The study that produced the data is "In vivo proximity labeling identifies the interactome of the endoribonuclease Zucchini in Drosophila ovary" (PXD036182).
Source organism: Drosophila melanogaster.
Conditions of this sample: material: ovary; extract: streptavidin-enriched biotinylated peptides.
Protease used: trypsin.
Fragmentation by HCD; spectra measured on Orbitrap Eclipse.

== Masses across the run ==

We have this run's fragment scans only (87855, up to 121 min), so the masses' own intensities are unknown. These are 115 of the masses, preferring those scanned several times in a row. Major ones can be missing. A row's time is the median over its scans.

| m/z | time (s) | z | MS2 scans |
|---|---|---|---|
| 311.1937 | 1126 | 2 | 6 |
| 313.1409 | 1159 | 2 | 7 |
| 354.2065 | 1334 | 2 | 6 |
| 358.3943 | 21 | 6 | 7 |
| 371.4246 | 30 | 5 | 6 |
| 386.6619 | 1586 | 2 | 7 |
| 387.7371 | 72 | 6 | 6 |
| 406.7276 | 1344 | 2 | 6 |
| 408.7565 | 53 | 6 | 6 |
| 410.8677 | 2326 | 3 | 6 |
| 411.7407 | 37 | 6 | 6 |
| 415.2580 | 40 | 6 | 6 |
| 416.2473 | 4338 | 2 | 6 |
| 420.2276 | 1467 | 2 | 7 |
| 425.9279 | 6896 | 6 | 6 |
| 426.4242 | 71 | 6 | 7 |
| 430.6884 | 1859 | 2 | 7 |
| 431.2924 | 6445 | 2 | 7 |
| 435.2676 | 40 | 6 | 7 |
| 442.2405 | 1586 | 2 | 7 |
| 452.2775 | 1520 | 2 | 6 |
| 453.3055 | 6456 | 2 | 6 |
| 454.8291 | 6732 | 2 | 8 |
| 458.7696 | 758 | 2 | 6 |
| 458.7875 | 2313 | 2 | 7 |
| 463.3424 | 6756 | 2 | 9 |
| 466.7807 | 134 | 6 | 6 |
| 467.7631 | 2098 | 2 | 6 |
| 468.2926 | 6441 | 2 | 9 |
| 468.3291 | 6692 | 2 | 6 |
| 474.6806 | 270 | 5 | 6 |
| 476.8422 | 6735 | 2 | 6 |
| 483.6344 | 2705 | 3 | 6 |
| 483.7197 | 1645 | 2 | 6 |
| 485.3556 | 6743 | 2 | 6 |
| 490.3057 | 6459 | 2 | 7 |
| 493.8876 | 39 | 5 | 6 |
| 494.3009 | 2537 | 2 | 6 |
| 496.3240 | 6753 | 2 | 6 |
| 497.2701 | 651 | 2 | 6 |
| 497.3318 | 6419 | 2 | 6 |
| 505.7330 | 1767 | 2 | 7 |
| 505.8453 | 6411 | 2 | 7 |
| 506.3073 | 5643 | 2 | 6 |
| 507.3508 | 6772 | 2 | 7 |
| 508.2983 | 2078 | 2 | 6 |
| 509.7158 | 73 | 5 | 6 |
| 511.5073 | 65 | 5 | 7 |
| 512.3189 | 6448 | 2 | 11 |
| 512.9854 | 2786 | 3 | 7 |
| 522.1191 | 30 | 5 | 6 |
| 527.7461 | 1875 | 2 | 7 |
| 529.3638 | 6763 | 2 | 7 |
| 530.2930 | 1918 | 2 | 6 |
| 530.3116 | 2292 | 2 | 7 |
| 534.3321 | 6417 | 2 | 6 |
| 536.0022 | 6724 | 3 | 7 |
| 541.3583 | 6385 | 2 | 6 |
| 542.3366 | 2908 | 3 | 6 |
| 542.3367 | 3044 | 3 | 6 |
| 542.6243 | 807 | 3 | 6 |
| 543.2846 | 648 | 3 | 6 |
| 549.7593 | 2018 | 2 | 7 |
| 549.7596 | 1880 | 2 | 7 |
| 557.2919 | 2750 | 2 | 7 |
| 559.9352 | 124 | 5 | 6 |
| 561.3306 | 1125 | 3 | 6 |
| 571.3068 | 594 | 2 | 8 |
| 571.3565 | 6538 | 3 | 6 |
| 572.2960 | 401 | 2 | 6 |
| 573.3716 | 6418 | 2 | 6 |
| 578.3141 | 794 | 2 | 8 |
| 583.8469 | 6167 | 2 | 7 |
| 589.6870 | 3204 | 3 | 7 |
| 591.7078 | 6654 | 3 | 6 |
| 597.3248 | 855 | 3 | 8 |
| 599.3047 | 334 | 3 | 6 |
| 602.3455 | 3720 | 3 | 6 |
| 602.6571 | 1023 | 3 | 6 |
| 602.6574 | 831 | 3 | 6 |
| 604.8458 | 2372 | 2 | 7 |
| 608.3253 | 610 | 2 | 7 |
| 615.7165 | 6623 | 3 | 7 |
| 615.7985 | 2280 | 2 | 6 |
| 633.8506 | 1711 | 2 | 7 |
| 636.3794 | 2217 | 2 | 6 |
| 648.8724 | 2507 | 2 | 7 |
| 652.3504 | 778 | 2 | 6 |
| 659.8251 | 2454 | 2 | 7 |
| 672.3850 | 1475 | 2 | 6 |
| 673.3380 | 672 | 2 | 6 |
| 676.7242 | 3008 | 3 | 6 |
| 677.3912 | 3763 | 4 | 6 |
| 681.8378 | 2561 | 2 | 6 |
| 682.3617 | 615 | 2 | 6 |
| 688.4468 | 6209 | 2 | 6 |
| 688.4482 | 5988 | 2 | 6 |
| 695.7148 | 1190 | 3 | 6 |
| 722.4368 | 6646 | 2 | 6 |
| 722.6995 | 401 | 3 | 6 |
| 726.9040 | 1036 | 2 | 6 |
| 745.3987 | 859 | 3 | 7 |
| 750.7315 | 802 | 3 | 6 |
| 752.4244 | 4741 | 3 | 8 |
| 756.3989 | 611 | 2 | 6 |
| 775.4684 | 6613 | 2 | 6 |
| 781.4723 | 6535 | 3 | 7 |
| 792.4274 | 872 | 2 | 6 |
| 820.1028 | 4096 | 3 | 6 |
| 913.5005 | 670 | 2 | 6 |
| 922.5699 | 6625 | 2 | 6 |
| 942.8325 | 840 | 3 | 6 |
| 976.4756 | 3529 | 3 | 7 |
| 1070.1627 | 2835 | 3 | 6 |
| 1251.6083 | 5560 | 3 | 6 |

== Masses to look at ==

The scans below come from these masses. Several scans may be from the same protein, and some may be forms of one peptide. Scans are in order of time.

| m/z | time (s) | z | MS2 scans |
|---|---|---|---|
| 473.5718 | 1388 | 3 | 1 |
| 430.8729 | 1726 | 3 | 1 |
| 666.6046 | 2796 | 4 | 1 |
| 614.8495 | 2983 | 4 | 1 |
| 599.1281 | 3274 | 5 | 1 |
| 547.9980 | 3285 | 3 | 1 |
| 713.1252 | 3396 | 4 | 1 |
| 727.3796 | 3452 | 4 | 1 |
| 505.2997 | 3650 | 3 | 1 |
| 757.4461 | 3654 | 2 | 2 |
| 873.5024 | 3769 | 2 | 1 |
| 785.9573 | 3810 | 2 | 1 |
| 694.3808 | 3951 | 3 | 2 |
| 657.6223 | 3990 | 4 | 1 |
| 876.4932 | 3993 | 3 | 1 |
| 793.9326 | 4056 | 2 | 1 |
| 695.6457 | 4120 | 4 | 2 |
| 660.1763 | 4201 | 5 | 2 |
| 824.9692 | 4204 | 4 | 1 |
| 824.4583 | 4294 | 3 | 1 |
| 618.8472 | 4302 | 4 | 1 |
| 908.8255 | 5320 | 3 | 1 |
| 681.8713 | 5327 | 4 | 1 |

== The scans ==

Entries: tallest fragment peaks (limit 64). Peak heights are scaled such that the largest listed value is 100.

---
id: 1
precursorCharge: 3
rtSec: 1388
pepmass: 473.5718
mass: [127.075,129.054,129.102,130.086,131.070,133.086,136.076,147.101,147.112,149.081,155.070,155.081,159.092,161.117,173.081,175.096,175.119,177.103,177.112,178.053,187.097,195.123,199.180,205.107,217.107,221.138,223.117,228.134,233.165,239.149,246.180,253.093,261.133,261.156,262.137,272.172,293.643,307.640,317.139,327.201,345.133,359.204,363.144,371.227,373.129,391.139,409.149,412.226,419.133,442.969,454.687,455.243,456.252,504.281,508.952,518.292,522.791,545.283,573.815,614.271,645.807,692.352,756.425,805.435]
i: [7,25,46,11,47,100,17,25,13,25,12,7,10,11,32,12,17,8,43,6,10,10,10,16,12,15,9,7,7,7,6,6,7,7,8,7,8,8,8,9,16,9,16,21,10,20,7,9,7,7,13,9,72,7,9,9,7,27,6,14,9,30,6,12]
Proposed peptides:
1) KSC[Carbamidomethyl]THLFWSPR, probability 0.90
From: Eukaryotic translation initiation factor 3 subunit B (eIF3b, Q0E940)
Labelled peaks: 159.092 imm W; 175.119 y1; 272.172 y2; 307.640 b5 2+; 359.204 y3; 545.283 y4; 614.271 b5; 645.807 y10 2+; 692.352 y5; 805.435 y6

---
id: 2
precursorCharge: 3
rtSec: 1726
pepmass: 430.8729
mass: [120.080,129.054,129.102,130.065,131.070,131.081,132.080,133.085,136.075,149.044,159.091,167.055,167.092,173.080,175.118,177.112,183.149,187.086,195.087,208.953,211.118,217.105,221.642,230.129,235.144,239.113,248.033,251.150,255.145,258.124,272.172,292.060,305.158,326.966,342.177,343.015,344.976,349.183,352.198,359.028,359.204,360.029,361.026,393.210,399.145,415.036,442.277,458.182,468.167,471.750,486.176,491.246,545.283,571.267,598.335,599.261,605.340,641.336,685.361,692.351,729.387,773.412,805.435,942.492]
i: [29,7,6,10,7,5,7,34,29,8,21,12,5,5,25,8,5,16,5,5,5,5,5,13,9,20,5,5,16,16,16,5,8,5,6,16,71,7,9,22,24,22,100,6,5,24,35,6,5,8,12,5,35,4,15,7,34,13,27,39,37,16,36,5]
Relative to scan 1, the neutral mass is about 128.10 Da lighter. Shared peaks include that scan's y1, y2, y3, y4, y5 and y6. Shifted by that mass: that scan's b5 to 486.176 (b4 here).
Proposed peptides:
1) SC[Carbamidomethyl]THLFWSPR, probability 0.99
From: Eukaryotic translation initiation factor 3 subunit B (eIF3b, Q0E940)
Labelled peaks: 120.080 imm F; 159.091 imm W; 175.118 y1; 255.145 y2-NH3; 272.172 y2; 342.177 y3-NH3; 352.198 int. THL; 359.204 y3; 399.145 int. C[Carbamidomethyl]TH; 458.182 a4; 468.167 b4-H2O; 471.750 y7 2+; 486.176 b4; 545.283 y4; 571.267 a5; 599.261 b5; 692.351 y5; 805.435 y6; 942.492 y7

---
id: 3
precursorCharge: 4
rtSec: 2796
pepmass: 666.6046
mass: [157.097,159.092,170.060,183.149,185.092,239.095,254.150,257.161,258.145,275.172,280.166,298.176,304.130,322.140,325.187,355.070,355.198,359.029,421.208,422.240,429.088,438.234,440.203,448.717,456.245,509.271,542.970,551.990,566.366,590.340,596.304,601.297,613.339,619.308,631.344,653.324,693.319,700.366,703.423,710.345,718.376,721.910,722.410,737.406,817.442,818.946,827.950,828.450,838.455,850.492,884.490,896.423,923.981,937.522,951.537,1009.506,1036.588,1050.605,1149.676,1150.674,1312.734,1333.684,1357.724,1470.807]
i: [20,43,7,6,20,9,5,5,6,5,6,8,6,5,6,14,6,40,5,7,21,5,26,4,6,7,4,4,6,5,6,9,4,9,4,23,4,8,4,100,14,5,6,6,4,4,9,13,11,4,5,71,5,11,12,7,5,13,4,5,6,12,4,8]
Proposed peptides:
1) SPLGTYVVTFHKPGVAIWGGSSFQK, probability 0.99
From: Eukaryotic translation initiation factor 3 subunit B (eIF3b, Q0E940)
Labelled peaks: 157.097 a2; 159.092 imm W; 185.092 b2; 254.150 int. PGV; 257.161 y2-H2O; 258.145 y2-NH3; 275.172 y2; 280.166 b3-H2O; 298.176 b3; 304.130 int. GTY-H2O; 322.140 int. GTY; 325.187 int. PGVA; 355.198 b4; 421.208 int. GTYV; 422.240 y3; 438.234 b5-H2O; 440.203 y8-NH3 2+; 448.717 y8 2+; 456.245 b5; 509.271 y4; 596.304 y5; 601.297 b6-H2O; 619.308 b6; 631.344 int. PLGTYV; 653.324 y6; 693.319 y7-NH3; 700.366 b7-H2O; 710.345 y7; 718.376 b7; 817.442 b8; 818.946 b16-H2O 2+; 827.950 b16 2+; 828.450 b16 2+ iso1; 884.490 b17 2+; 896.423 y8; 923.981 y17 2+; 1009.506 y9; 1333.684 y13

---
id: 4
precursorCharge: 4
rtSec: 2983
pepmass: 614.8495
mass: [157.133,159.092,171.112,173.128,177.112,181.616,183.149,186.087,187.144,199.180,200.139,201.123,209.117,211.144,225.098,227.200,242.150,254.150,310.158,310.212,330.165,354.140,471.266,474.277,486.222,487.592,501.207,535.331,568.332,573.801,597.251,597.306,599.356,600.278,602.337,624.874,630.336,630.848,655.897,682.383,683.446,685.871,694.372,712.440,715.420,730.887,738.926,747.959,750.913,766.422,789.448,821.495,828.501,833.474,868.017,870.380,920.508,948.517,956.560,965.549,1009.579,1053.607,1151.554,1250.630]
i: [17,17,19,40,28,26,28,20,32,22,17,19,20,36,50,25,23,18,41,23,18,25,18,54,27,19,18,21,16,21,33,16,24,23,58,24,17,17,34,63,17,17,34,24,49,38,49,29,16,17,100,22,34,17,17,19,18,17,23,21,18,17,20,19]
Proposed peptides:
1) SHEFVSKFAIIQLQLLQGNRK, probability 0.99
From: Signal recognition particle subunit SRP72 (Srp72, Q5BHY9)
Labelled peaks: 225.098 b2; 354.140 b3; 474.277 y4; 501.207 b4; 535.331 y9 2+; 573.801 b10 2+; 599.356 y10 2+; 600.278 b5; 602.337 y5; 630.336 b11 2+; 655.897 y11 2+; 694.372 b12 2+; 712.440 y12 2+; 715.420 y6; 747.959 y13 2+; 750.913 b13 2+; 821.495 y14 2+; 828.501 y7; 956.560 y8

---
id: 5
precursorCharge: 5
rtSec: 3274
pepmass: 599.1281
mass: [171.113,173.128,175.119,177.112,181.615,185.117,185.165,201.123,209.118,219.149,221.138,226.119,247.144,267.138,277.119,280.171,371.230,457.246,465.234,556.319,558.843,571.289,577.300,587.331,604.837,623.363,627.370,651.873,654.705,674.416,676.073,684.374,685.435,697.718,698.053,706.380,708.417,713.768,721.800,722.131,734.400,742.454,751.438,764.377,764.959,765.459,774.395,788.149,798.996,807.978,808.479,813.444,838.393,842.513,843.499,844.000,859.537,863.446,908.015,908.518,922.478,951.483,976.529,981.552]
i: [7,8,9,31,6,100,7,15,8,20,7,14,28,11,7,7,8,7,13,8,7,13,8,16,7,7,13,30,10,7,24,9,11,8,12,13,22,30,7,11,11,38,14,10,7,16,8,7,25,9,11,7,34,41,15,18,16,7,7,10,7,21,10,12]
Proposed peptides:
1) LAQTYPQVEFEALLIRC[Carbamidomethyl]TQLAKDRK, probability 0.90
From: Signal recognition particle subunit SRP72 (Srp72, Q5BHY9)
Labelled peaks: 577.300 b5; 654.705 y16 3+; 697.718 y17 3+; 698.053 y17 3+ iso1; 751.438 y12 2+; 807.978 y13 2+; 808.479 y13 2+ iso1; 843.499 y14 2+; 844.000 y14 2+ iso1; 908.015 y15 2+; 908.518 y15 2+ iso1; 981.552 y16 2+

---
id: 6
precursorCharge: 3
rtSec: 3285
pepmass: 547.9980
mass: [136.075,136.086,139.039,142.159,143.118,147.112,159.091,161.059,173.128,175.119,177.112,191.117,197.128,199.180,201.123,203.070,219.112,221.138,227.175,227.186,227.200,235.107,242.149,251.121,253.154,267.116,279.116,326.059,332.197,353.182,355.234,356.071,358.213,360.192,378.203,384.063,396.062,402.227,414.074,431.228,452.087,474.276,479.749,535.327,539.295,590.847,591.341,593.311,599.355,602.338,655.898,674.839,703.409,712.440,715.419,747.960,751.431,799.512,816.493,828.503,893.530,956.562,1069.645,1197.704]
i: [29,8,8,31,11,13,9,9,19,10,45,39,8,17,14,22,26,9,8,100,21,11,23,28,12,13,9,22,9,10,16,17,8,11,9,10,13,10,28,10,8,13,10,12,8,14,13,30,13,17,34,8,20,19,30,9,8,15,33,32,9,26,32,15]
Compared with scan 4, this peptide measures about 814.40 Da lighter. Recurring here: scan 4's y6, y7, y8, y9 2+, y10 2+, y11 2+, y12 2+ and y13 2+.
Proposed peptides:
1) FAIIQLQLLQGNRK, probability 0.99
From: Signal recognition particle subunit SRP72 (Srp72, Q5BHY9)
Labelled peaks: 147.112 y1; 191.117 a2; 219.112 b2; 332.197 b3; 355.234 int. IIQ; 358.213 y6 2+; 474.276 y4; 535.327 y9 2+; 590.847 y10-NH3 2+; 599.355 y10 2+; 602.338 y5; 655.898 y11 2+; 712.440 y12 2+; 715.419 y6; 747.960 y13 2+; 828.503 y7; 956.562 y8; 1069.645 y9; 1197.704 y10

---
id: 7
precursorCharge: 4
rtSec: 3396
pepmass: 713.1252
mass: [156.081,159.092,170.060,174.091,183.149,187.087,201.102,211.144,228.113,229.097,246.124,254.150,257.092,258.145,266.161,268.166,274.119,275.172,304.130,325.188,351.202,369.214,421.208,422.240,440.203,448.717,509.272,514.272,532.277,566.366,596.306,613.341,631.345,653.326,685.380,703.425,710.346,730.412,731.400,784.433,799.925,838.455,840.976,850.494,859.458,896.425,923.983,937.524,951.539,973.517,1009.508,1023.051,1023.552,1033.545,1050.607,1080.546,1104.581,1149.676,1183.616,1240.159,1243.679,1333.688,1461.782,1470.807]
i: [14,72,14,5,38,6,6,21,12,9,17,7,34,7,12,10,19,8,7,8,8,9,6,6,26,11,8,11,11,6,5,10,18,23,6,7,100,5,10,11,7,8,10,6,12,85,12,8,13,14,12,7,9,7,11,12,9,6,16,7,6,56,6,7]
Against scan 3, this peptide measures about 186.08 Da heavier. Recurring here: scan 3's y5, y6, y7, y8, y8 2+, y9, y13 and y17 2+.
Proposed peptides:
1) WSPLGTYVVTFHKPGVAIWGGSSFQK, probability 0.99
From: Eukaryotic translation initiation factor 3 subunit B (eIF3b, Q0E940)
Labelled peaks: 159.092 imm W; 183.149 int. PL-CO; 211.144 int. PL; 246.124 a2; 254.150 int. PGV; 258.145 y2-NH3; 266.161 int. HK; 268.166 int. PLG; 274.119 b2; 275.172 y2; 325.188 int. PGVA; 369.214 int. PLGT; 421.208 int. GTYV; 422.240 y3; 440.203 y8-NH3 2+; 448.717 y8 2+; 509.272 y4; 532.277 int. PLGTY; 596.306 y5; 631.345 int. PLGTYV; 653.326 y6; 710.346 y7; 731.400 y14 2+; 799.925 y15 2+; 859.458 y24 3+; 896.425 y8; 923.983 y17 2+; 973.517 y18 2+; 1009.508 y9; 1023.051 y19 2+; 1023.552 y19 2+ iso1; 1080.546 y10; 1104.581 b10; 1183.616 y22 2+; 1240.159 y23 2+; 1333.688 y13; 1461.782 y14

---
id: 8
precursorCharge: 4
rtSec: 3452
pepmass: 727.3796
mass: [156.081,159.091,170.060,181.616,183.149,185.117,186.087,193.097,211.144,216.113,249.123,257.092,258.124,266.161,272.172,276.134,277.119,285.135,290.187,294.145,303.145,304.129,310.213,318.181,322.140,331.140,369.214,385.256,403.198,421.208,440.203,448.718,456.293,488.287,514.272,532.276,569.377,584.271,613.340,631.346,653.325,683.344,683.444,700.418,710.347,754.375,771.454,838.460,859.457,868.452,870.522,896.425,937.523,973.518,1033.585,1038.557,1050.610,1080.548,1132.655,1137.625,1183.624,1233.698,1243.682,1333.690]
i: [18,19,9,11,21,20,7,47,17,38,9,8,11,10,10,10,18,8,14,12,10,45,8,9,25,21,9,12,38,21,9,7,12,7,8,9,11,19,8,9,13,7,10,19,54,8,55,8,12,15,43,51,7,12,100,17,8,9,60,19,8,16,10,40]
Proposed peptides:
1) [Carbamidomethyl]-WSPLGTYVVTFHKPGVAIWGGSSFQK, probability 0.40
From: Eukaryotic translation initiation factor 3 subunit B (eIF3b, Q0E940), if the peptide is right
Labelled peaks: 159.091 imm W; 216.113 a1; 303.145 a2; 304.129 int. GTY-H2O; 322.140 int. GTY; 331.140 b2; 369.214 int. PLGT; 421.208 int. GTYV; 440.203 y8-NH3 2+; 448.718 y8 2+; 532.276 int. PLGTY; 631.346 int. PLGTYV; 653.325 y6; 710.347 y7; 859.457 y24 3+; 896.425 y8; 973.518 y18 2+; 1080.548 y10; 1183.624 y22 2+; 1333.690 y13

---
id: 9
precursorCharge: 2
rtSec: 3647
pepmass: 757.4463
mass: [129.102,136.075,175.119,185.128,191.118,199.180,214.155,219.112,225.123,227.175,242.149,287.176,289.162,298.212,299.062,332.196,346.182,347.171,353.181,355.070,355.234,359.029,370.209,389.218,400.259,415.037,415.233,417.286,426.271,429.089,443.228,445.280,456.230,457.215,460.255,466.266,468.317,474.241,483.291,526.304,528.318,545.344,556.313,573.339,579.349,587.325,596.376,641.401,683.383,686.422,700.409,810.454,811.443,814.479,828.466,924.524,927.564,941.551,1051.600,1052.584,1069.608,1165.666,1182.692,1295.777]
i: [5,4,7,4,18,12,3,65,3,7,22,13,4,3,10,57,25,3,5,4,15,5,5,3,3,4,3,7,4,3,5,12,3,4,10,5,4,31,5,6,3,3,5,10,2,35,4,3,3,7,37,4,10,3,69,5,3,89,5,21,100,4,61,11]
Relative to scan 6, the neutral mass is about 128.09 Da lighter. Shared peaks include that scan's b2 and b3. Shifted by that mass: that scan's y4 to 346.182 (y3 here), y5 to 474.241 (y4 here), y6 to 587.325 (y5 here), y7 to 700.409 (y6 here), y8 to 828.466 (y7 here).
Proposed peptides:
1) FAIIQLQLLQGNR, probability 0.99
From: Signal recognition particle subunit SRP72 (Srp72, Q5BHY9)
Labelled peaks: 175.119 y1; 185.128 int. AI; 191.118 a2; 199.180 int. II-CO; 214.155 int. IQ-CO; 219.112 b2; 227.175 int. II; 242.149 int. IQ; 289.162 y2; 298.212 int. AII; 332.196 b3; 346.182 y3; 355.234 int. IIQ; 370.209 int. QLQ; 417.286 a4; 426.271 int. AIIQ; 445.280 b4; 456.230 y4-H2O; 457.215 y4-NH3; 468.317 int. IIQL; 474.241 y4; 483.291 int. IQLQ; 545.344 a5; 556.313 b5-NH3; 573.339 b5; 587.325 y5; 683.383 y6-NH3; 686.422 b6; 700.409 y6; 811.443 y7-NH3; 814.479 b7; 828.466 y7; 924.524 y8-NH3; 927.564 b8; 941.551 y8; 1052.584 y9-NH3; 1069.608 y9; 1165.666 y10-NH3; 1182.692 y10; 1295.777 y11

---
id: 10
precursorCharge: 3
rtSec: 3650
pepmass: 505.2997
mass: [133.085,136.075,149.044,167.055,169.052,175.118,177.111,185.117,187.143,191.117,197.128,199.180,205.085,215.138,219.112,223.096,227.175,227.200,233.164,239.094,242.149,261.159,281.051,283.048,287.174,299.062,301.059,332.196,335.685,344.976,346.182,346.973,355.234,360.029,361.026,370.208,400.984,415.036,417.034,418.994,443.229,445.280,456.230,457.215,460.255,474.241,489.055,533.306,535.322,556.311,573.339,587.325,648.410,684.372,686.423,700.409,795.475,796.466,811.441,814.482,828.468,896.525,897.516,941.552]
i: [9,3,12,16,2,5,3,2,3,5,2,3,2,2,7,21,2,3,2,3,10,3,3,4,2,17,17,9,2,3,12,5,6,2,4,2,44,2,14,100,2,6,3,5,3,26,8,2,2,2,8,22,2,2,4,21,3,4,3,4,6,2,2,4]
Same neutral mass as scan 9, at another charge and at about the same time. The peaks in common include that scan's b7, y1, y3, y4, y5, y6, y7 and y8.
Proposed peptides:
1) FAIIQLQLLQGNR, probability 0.99
From: Signal recognition particle subunit SRP72 (Srp72, Q5BHY9)
Labelled peaks: 175.118 y1; 191.117 a2; 219.112 b2; 332.196 b3; 346.182 y3; 355.234 int. IIQ; 370.208 int. QLQ; 445.280 b4; 456.230 y4-H2O; 457.215 y4-NH3; 474.241 y4; 556.311 b5-NH3; 573.339 b5; 587.325 y5; 686.423 b6; 700.409 y6; 796.466 b7-H2O; 811.441 y7-NH3; 814.482 b7; 828.468 y7; 941.552 y8

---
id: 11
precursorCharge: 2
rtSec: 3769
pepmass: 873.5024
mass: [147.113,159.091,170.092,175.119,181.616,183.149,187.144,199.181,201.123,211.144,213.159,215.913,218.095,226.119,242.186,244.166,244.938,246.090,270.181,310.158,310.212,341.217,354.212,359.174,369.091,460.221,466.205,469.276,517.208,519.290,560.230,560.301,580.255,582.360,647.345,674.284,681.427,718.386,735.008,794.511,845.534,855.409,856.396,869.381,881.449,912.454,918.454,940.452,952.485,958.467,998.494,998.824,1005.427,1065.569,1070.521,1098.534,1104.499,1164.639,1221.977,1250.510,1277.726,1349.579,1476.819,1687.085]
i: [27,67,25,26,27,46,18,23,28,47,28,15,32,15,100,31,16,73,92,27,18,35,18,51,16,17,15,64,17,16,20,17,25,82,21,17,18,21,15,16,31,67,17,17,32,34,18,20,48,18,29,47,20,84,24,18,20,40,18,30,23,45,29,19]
Proposed peptides:
1) [Carbamidomethyl]-VLAQLVIAYAQFQPK, probability 0.70
From: Signal recognition particle subunit SRP72 (Srp72, Q5BHY9), if the peptide is right
Labelled peaks: 147.113 y1; 242.186 a2; 244.166 y2; 270.181 b2; 341.217 b3; 354.212 y3-H2O; 469.276 b4; 519.290 y4; 582.360 b5; 647.345 y5; 681.427 b6; 718.386 y6; 794.511 b7; 881.449 y7; 952.485 y8; 1065.569 y9; 1164.639 y10; 1277.726 y11; 1476.819 y13

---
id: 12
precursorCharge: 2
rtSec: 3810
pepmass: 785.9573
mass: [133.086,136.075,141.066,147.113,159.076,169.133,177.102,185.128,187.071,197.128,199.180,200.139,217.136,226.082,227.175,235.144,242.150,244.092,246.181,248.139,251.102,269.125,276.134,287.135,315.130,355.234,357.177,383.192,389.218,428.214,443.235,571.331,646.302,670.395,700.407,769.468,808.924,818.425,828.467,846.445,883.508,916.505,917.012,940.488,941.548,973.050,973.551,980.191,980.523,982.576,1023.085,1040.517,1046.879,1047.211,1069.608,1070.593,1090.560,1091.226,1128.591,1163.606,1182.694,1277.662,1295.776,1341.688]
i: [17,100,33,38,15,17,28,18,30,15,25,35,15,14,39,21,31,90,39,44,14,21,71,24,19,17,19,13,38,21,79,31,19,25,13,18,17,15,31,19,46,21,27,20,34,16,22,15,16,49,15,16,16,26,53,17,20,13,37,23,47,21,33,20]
Relative to scan 9, the neutral mass is about 57.02 Da heavier. Shared peaks include that scan's y6, y7, y8, y9, y10 and y11. Moved by the same mass: scan 9's b2 to 276.134, b3 to 389.218.
Proposed peptides:
1) [Carbamidomethyl]-FAIIQLQLLQGNR, probability 0.70
From: Signal recognition particle subunit SRP72 (Srp72, Q5BHY9), if the peptide is right
Labelled peaks: 177.102 a1; 248.139 a2; 276.134 b2; 355.234 int. IIQ; 389.218 b3; 700.407 y6; 828.467 y7; 941.548 y8; 1069.608 y9; 1182.694 y10; 1295.776 y11

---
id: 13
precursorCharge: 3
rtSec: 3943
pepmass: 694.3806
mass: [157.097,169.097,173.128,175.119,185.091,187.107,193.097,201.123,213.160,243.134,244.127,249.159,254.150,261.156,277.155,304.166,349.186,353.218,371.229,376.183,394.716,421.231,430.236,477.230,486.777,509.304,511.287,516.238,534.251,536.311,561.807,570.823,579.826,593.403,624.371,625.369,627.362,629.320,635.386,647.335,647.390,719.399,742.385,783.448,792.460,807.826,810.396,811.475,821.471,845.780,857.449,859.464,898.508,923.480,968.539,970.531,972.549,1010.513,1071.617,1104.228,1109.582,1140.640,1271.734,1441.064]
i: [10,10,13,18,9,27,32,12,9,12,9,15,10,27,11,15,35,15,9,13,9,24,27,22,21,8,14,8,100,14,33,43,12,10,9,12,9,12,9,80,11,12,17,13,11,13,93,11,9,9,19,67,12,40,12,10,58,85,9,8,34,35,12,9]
Proposed peptides:
1) YK[Carbamidomethyl]PGVVSALVSLYLGTDNK, probability 0.45
2) [Carbamidomethyl]-YKPGVVSALVSLYLGTDNK, probability 0.25
The site of the modification is ambiguous.
From: Signal recognition particle subunit SRP72 (Srp72, Q5BHY9), if the peptide is right
Labelled peaks under the best match: 157.097 int. GV; 169.097 int. VS-H2O; 173.128 int. SL-CO; 187.107 int. VS; 201.123 int. SL; 213.160 int. LV; 244.127 y2-NH3; 249.159 int. LY-CO; 254.150 int. PGV; 261.156 y2; 277.155 int. LY; 349.186 b2; 353.218 int. PGVV; 371.229 int. VSAL; 376.183 y3; 394.716 b7 2+; 421.231 b8-H2O 2+; 430.236 b8 2+; 477.230 y4; 486.777 b9 2+; 511.287 int. PGVVSA; 516.238 y5-H2O; 534.251 y5; 536.311 b10 2+; 570.823 b11-H2O 2+; 579.826 b11 2+; 627.362 b12-H2O 2+; 629.320 y6-H2O; 647.335 y6; 810.396 y7; 859.464 b8; 923.480 y8; 972.549 b9; 1010.513 y9; 1071.617 b10; 1109.582 y10; 1140.640 b11-H2O; 1271.734 b12

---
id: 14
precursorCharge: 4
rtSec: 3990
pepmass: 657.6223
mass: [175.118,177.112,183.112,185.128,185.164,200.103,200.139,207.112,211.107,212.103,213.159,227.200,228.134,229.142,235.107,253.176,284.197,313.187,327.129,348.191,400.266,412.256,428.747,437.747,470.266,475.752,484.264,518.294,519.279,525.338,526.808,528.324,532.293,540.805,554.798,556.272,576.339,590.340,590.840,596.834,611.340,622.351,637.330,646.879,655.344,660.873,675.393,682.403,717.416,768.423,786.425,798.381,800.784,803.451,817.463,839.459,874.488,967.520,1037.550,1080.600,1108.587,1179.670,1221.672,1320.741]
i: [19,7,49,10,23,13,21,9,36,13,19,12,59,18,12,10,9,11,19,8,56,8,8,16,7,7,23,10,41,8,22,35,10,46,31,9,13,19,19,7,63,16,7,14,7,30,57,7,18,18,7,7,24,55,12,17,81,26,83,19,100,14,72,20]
Proposed peptides:
1) LNPNDTKVLAQLVIAYAQFQPKR, probability 0.99
From: Signal recognition particle subunit SRP72 (Srp72, Q5BHY9)
Labelled peaks: 175.118 y1; 185.128 int. LA; 185.164 int. VL-CO; 200.103 int. AQ; 200.139 a2; 207.112 int. AY-CO; 211.107 b2-NH3; 212.103 int. NP; 213.159 int. VL; 228.134 b2; 235.107 int. AY; 284.197 int. VLA; 313.187 int. LAQ; 327.129 int. PND; 348.191 int. IAY; 400.266 y3; 412.256 int. VLAQ; 437.747 y7 2+; 519.279 y8 2+; 528.324 y4; 554.798 y9 2+; 556.272 int. PNDTK; 611.340 y10 2+; 655.344 int. PNDTKV; 660.873 y11 2+; 675.393 y5; 717.416 y12 2+; 786.425 y6-NH3; 800.784 y21 3+; 803.451 y6; 874.488 y7; 1037.550 y8; 1108.587 y9; 1221.672 y10; 1320.741 y11

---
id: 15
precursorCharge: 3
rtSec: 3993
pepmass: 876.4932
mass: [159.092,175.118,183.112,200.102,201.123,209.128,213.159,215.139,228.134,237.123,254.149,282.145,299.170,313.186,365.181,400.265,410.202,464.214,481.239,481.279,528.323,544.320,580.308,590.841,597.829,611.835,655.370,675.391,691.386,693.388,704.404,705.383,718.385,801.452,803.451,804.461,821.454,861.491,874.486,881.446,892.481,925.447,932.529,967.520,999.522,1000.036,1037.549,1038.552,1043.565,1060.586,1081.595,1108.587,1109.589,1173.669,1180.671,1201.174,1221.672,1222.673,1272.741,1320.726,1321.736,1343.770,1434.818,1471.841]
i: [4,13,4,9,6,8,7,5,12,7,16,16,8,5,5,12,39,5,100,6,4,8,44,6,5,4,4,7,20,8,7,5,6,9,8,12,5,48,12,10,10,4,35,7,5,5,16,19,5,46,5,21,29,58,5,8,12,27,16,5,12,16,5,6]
Same neutral mass as scan 14, at another charge and at about the same time. Recurring here: that scan's y4, y5, y6, y7, y8, y9, y10 and y11.
Proposed peptides:
1) LNPNDTKVLAQLVIAYAQFQPKR, probability 0.90
From: Signal recognition particle subunit SRP72 (Srp72, Q5BHY9)
Labelled peaks: 175.118 y1; 228.134 b2; 400.265 y3; 528.323 y4; 597.829 b11 2+; 675.391 y5; 803.451 y6; 874.486 y7; 1037.549 y8; 1038.552 y8 iso1; 1108.587 y9; 1221.672 y10; 1320.726 y11

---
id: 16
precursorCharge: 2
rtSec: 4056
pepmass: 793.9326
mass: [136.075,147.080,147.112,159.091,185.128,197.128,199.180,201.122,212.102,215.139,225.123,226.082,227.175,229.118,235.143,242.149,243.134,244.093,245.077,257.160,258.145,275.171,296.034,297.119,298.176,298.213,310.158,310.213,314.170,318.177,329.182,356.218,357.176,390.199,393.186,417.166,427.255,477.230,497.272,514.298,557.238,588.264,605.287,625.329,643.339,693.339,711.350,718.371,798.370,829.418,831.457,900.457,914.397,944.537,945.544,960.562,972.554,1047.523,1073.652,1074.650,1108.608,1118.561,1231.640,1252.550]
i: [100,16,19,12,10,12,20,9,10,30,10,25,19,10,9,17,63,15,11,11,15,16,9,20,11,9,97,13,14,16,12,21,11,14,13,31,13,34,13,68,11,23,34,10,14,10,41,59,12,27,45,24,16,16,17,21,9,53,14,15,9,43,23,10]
Proposed peptides:
1) ELILAFAWEPVGNK, probability 0.99
From: Eukaryotic translation initiation factor 3 subunit B (eIF3b, Q0E940)
Labelled peaks: 147.112 y1; 159.091 imm W; 215.139 a2; 225.123 b2-H2O; 243.134 b2; 298.213 int. ILA; 318.177 y3; 356.218 b3; 497.272 y5-NH3; 514.298 y5; 625.329 y6-H2O; 643.339 y6; 829.418 y7; 900.457 y8; 1047.523 y9; 1118.561 y10; 1231.640 y11

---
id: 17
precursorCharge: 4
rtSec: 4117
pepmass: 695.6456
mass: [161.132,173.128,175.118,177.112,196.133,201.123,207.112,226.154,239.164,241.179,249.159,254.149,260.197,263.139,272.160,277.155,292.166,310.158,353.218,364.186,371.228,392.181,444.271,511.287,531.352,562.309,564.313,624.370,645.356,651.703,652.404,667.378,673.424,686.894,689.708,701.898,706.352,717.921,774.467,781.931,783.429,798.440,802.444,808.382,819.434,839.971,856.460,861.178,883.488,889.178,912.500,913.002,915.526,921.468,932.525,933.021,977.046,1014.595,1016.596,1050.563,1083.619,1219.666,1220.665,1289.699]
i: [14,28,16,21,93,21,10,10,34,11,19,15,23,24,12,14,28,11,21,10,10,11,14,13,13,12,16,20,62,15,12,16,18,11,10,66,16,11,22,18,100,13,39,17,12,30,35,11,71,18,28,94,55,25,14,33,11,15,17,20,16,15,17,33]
Proposed peptides:
1) YKPGVVSALVSLYLGTDNKTAASALLK, probability 0.99
From: Signal recognition particle subunit SRP72 (Srp72, Q5BHY9)
Labelled peaks: 173.128 int. SL-CO; 201.123 int. SL; 226.154 int. KP; 249.159 int. LY-CO; 254.149 int. PGV; 260.197 y2; 272.160 int. SAL; 277.155 int. LY; 292.166 b2; 353.218 int. PGVV; 364.186 int. SLY; 371.228 int. VSAL; 511.287 int. PGVVSA; 531.352 y5; 645.356 y13 2+; 673.424 y7; 701.898 y14 2+; 774.467 y8; 783.429 y15 2+; 802.444 b8; 839.971 y16 2+; 883.488 y17 2+; 915.526 b9; 933.021 y18 2+; 1014.595 b10; 1083.619 b11-H2O; 1289.699 y13
Likely interfering peptide: MKLDYVLGLKIEDFLER/3 at m/z 694.72, with 175.118 y1; 564.313 y4; 808.382 y6; 921.468 y7; 1219.666 y10

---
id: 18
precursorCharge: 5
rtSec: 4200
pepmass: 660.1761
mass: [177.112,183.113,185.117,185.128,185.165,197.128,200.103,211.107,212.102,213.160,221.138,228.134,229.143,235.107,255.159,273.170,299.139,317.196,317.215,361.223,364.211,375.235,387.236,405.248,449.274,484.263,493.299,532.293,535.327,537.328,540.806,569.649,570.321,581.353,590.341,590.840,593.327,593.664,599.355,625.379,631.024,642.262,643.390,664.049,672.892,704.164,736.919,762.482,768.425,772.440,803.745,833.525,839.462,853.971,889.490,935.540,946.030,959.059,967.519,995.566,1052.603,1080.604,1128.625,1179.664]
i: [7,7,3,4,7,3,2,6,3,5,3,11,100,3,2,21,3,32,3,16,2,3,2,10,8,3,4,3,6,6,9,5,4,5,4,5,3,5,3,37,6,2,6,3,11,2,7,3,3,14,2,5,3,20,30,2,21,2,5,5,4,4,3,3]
Compared with scan 14, the neutral mass is about 669.38 Da heavier. Recurring here: that scan's b2. Shifted by that mass, divided by the ion's charge: that scan's y7 2+ to 772.440 (y13 2+ here), y8 2+ to 853.971 (y14 2+ here), y9 2+ to 889.490 (y15 2+ here), y10 2+ to 946.030 (y16 2+ here).
Proposed peptides:
1) LNPNDTKVLAQLVIAYAQFQPKRALELSR, probability 0.90
From: Signal recognition particle subunit SRP72 (Srp72, Q5BHY9)
Labelled peaks: 211.107 b2-NH3; 228.134 b2; 375.235 y3; 535.327 y9 2+; 569.649 y14 3+; 590.840 y10-NH3 2+; 593.327 y15 3+; 593.664 y15 3+ iso1; 599.355 y10 2+; 631.024 y16 3+; 664.049 y17 3+; 672.892 y11 2+; 736.919 y12 2+; 772.440 y13 2+; 853.971 y14 2+; 889.490 y15 2+; 946.030 y16 2+

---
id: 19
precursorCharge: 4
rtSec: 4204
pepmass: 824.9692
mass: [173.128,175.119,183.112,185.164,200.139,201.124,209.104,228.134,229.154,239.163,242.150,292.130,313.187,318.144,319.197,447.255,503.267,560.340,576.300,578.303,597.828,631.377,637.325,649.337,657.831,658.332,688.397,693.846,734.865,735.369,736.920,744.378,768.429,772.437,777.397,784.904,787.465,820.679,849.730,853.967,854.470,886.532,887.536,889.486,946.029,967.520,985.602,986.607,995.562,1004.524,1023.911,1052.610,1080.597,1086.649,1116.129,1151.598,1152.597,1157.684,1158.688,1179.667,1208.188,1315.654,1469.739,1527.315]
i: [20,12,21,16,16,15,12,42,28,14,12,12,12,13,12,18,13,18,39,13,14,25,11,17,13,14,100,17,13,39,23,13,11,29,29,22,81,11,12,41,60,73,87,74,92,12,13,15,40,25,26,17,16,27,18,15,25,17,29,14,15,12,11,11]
The same neutral mass as scan 18, in a different charge state and at about the same time. The peaks in common include scan 18's b2, y12 2+, y13 2+, y14 2+, y15 2+ and y16 2+.
Proposed peptides:
1) LNPNDTKVLAQLVIAYAQFQPKRALELSR, probability 0.90
From: Signal recognition particle subunit SRP72 (Srp72, Q5BHY9)
Labelled peaks: 175.119 y1; 200.139 a2; 228.134 b2; 313.187 int. LAQ; 597.828 b11 2+; 688.397 y6; 736.920 y12 2+; 772.437 y13 2+; 853.967 y14 2+; 854.470 y14 2+ iso1; 889.486 y15 2+; 946.029 y16 2+; 1023.911 y27 3+; 1052.610 y9-NH3; 1116.129 y19 2+; 1208.188 y21 2+

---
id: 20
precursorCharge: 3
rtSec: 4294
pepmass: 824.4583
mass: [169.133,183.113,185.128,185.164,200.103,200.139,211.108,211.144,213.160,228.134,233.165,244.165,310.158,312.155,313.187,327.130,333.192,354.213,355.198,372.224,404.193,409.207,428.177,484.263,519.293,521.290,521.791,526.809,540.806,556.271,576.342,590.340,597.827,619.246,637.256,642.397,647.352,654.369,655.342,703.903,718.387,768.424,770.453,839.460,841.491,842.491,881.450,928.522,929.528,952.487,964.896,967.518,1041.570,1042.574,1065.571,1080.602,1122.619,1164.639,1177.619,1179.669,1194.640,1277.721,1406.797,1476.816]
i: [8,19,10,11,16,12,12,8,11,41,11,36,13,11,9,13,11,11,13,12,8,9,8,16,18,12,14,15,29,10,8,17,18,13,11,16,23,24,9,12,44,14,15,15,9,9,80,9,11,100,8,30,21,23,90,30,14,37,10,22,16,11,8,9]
Relative to scan 15, this peptide measures about 156.10 Da lighter. The peaks in common include that scan's b2 and b11 2+. Shifted by that mass: scan 15's y3 to 244.165 (y2 here), y4 to 372.224 (y3 here), y5 to 519.293 (y4 here), y6 to 647.352 (y5 here), y7 to 718.387 (y6 here).
Proposed peptides:
1) LNPNDTKVLAQLVIAYAQFQPK, probability 0.99
From: Signal recognition particle subunit SRP72 (Srp72, Q5BHY9)
Labelled peaks: 185.128 int. LA; 185.164 int. VL-CO; 200.103 int. AQ; 200.139 a2; 211.108 b2-NH3; 213.160 int. VL; 228.134 b2; 244.165 y2; 313.187 int. LAQ; 327.130 int. PND; 354.213 y3-H2O; 355.198 y3-NH3; 372.224 y3; 404.193 int. QFQ; 428.177 int. PNDT; 519.293 y4; 556.271 int. PNDTK; 597.827 b11 2+; 647.352 y5; 654.369 b12 2+; 655.342 int. PNDTKV; 703.903 b13 2+; 718.387 y6; 881.450 y7; 952.487 y8; 1041.570 b19-H2O 2+; 1065.571 y9; 1122.619 y20 2+; 1164.639 y10; 1177.619 b11-NH3; 1194.640 b11; 1277.721 y11; 1406.797 b13; 1476.816 y13

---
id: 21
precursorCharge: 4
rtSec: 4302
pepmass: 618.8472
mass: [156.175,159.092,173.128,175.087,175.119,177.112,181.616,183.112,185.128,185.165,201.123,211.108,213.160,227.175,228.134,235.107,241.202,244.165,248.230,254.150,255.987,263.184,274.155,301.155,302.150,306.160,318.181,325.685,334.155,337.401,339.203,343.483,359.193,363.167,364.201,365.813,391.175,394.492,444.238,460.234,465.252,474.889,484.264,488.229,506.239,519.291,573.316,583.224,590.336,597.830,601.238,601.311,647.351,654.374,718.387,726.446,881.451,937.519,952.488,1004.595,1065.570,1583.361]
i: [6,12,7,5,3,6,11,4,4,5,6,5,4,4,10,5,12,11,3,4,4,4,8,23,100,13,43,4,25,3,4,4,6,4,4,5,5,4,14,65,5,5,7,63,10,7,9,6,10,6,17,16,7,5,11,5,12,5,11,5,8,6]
Proposed peptides:
1) LNPNDTKVLAQLVIAYAQFQPK selected as M+1, probability 0.90
From: Signal recognition particle subunit SRP72 (Srp72, Q5BHY9)
Labelled peaks: 211.108 b2-NH3; 228.134 b2; 244.165 y2; 519.291 y4; 597.830 b11 2+; 647.351 y5; 654.374 b12 2+; 718.387 y6; 881.451 y7; 952.488 y8; 1065.570 y9

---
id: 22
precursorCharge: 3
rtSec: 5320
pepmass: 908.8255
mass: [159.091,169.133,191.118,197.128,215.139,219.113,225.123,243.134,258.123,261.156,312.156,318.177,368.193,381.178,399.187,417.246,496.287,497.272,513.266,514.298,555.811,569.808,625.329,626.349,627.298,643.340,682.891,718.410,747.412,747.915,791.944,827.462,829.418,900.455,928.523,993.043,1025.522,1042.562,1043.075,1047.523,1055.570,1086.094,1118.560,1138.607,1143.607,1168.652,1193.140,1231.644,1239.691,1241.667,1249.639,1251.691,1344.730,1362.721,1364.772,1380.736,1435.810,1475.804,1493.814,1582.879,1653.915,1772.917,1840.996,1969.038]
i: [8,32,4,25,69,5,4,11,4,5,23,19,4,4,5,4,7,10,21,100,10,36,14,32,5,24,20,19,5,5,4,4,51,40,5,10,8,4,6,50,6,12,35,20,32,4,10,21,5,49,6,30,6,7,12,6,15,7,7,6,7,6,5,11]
Against scan 16, this peptide measures about 1137.60 Da heavier. Recurring here: that scan's y3, y5, y6, y7, y8, y9, y10 and y11. Shifted by that mass: that scan's b3 to 1493.814 (b13 here).
Proposed peptides:
1) EIPVDSVEIRELILAFAWEPVGNK, probability 0.98
From: Eukaryotic translation initiation factor 3 subunit B (eIF3b, Q0E940)
Labelled peaks: 159.091 imm W; 169.133 int. PV-CO; 191.118 int. AF-CO; 197.128 int. PV; 215.139 a2; 219.113 int. AF; 225.123 b2-H2O; 243.134 b2; 258.123 int. AW; 261.156 y2; 312.156 int. PVD; 318.177 y3; 368.193 int. PVGN; 399.187 int. PVDS; 417.246 y4; 497.272 y5-NH3; 514.298 y5; 569.808 b10 2+; 625.329 y6-H2O; 627.298 int. PVDSVE; 643.340 y6; 747.412 b13 2+; 747.915 b13 2+ iso1; 829.418 y7; 900.455 y8; 928.523 y16 2+; 993.043 y17 2+; 1047.523 y9; 1086.094 y19 2+; 1118.560 y10; 1138.607 b10; 1143.607 y20 2+; 1193.140 y21 2+; 1231.644 y11; 1241.667 y22 2+; 1249.639 b11-H2O; 1344.730 y12; 1362.721 b12-H2O; 1380.736 b12; 1475.804 b13-H2O; 1493.814 b13

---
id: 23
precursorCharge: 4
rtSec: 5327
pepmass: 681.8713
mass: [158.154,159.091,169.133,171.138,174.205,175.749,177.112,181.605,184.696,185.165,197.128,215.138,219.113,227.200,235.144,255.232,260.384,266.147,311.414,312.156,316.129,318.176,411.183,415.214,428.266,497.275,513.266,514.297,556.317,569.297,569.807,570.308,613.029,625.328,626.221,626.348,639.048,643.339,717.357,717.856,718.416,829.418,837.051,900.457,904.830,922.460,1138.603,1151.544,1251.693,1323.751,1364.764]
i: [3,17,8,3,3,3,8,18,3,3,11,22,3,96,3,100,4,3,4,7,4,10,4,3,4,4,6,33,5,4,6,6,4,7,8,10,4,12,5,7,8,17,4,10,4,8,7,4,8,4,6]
Same neutral mass as scan 22, in a different charge state and at about the same time. The peaks in common include that scan's b10, b10 2+, y3, y5, y6, y7 and y8.
Proposed peptides:
1) EIPVDSVEIRELILAFAWEPVGNK, probability 0.90
From: Eukaryotic translation initiation factor 3 subunit B (eIF3b, Q0E940)
Labelled peaks: 159.091 imm W; 215.138 a2; 312.156 int. PVD; 318.176 y3; 415.214 y7 2+; 497.275 y5-NH3; 514.297 y5; 569.807 b10 2+; 570.308 b10 2+ iso1; 625.328 y6-H2O; 643.339 y6; 829.418 y7; 900.457 y8; 1138.603 b10

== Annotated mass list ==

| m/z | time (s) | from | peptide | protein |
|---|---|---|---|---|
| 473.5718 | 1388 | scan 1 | KSC[Carbamidomethyl]THLFWSPR | eIF3b |
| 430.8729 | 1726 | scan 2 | SC[Carbamidomethyl]THLFWSPR | eIF3b |
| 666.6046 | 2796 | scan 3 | SPLGTYVVTFHKPGVAIWGGSSFQK | eIF3b |
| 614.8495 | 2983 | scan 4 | SHEFVSKFAIIQLQLLQGNRK | Srp72 |
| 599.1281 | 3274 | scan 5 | LAQTYPQVEFEALLIRC[Carbamidomethyl]TQLAKDRK | Srp72 |
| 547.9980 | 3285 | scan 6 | FAIIQLQLLQGNRK | Srp72 |
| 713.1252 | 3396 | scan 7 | WSPLGTYVVTFHKPGVAIWGGSSFQK | eIF3b |
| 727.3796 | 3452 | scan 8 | [Carbamidomethyl]-WSPLGTYVVTFHKPGVAIWGGSSFQK (only a guess) | eIF3b, if the peptide is right |
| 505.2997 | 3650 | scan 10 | FAIIQLQLLQGNR | Srp72 |
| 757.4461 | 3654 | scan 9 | FAIIQLQLLQGNR | Srp72 |
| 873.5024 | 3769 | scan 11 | [Carbamidomethyl]-VLAQLVIAYAQFQPK (uncertain) | Srp72, if the peptide is right |
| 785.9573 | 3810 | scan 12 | [Carbamidomethyl]-FAIIQLQLLQGNR (uncertain) | Srp72, if the peptide is right |
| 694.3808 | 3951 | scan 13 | YK[Carbamidomethyl]PGVVSALVSLYLGTDNK (only a guess) | Srp72, if the peptide is right |
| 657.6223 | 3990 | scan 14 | LNPNDTKVLAQLVIAYAQFQPKR | Srp72 |
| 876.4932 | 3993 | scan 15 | LNPNDTKVLAQLVIAYAQFQPKR | Srp72 |
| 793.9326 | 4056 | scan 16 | ELILAFAWEPVGNK | eIF3b |
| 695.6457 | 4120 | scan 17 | YKPGVVSALVSLYLGTDNKTAASALLK | Srp72 |
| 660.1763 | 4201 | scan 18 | LNPNDTKVLAQLVIAYAQFQPKRALELSR | Srp72 |
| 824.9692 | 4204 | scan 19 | LNPNDTKVLAQLVIAYAQFQPKRALELSR | Srp72 |
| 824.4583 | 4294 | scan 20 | LNPNDTKVLAQLVIAYAQFQPK | Srp72 |
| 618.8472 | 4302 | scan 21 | LNPNDTKVLAQLVIAYAQFQPK selected as M+1 | Srp72 |
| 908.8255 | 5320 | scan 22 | EIPVDSVEIRELILAFAWEPVGNK | eIF3b |
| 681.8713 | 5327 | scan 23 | EIPVDSVEIRELILAFAWEPVGNK | eIF3b |

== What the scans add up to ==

- Scans 1, 2, 3, 7, 16, 22 and 23: 6 peptides of Eukaryotic translation initiation factor 3 subunit B (eIF3b, Q0E940). These scans cover residues 218-243, 435-458 and 491-501 of its 690 residues. Scan 8 may belong here too.
- Scans 4, 5, 6, 9, 10, 14, 15, 17, 18, 19, 20 and 21: 8 peptides of Signal recognition particle subunit SRP72 (Srp72, Q5BHY9). These scans cover residues 323-347, 364-384, 398-424 and 470-498 of its 650 residues. Scans 11, 12 and 13 may belong here too.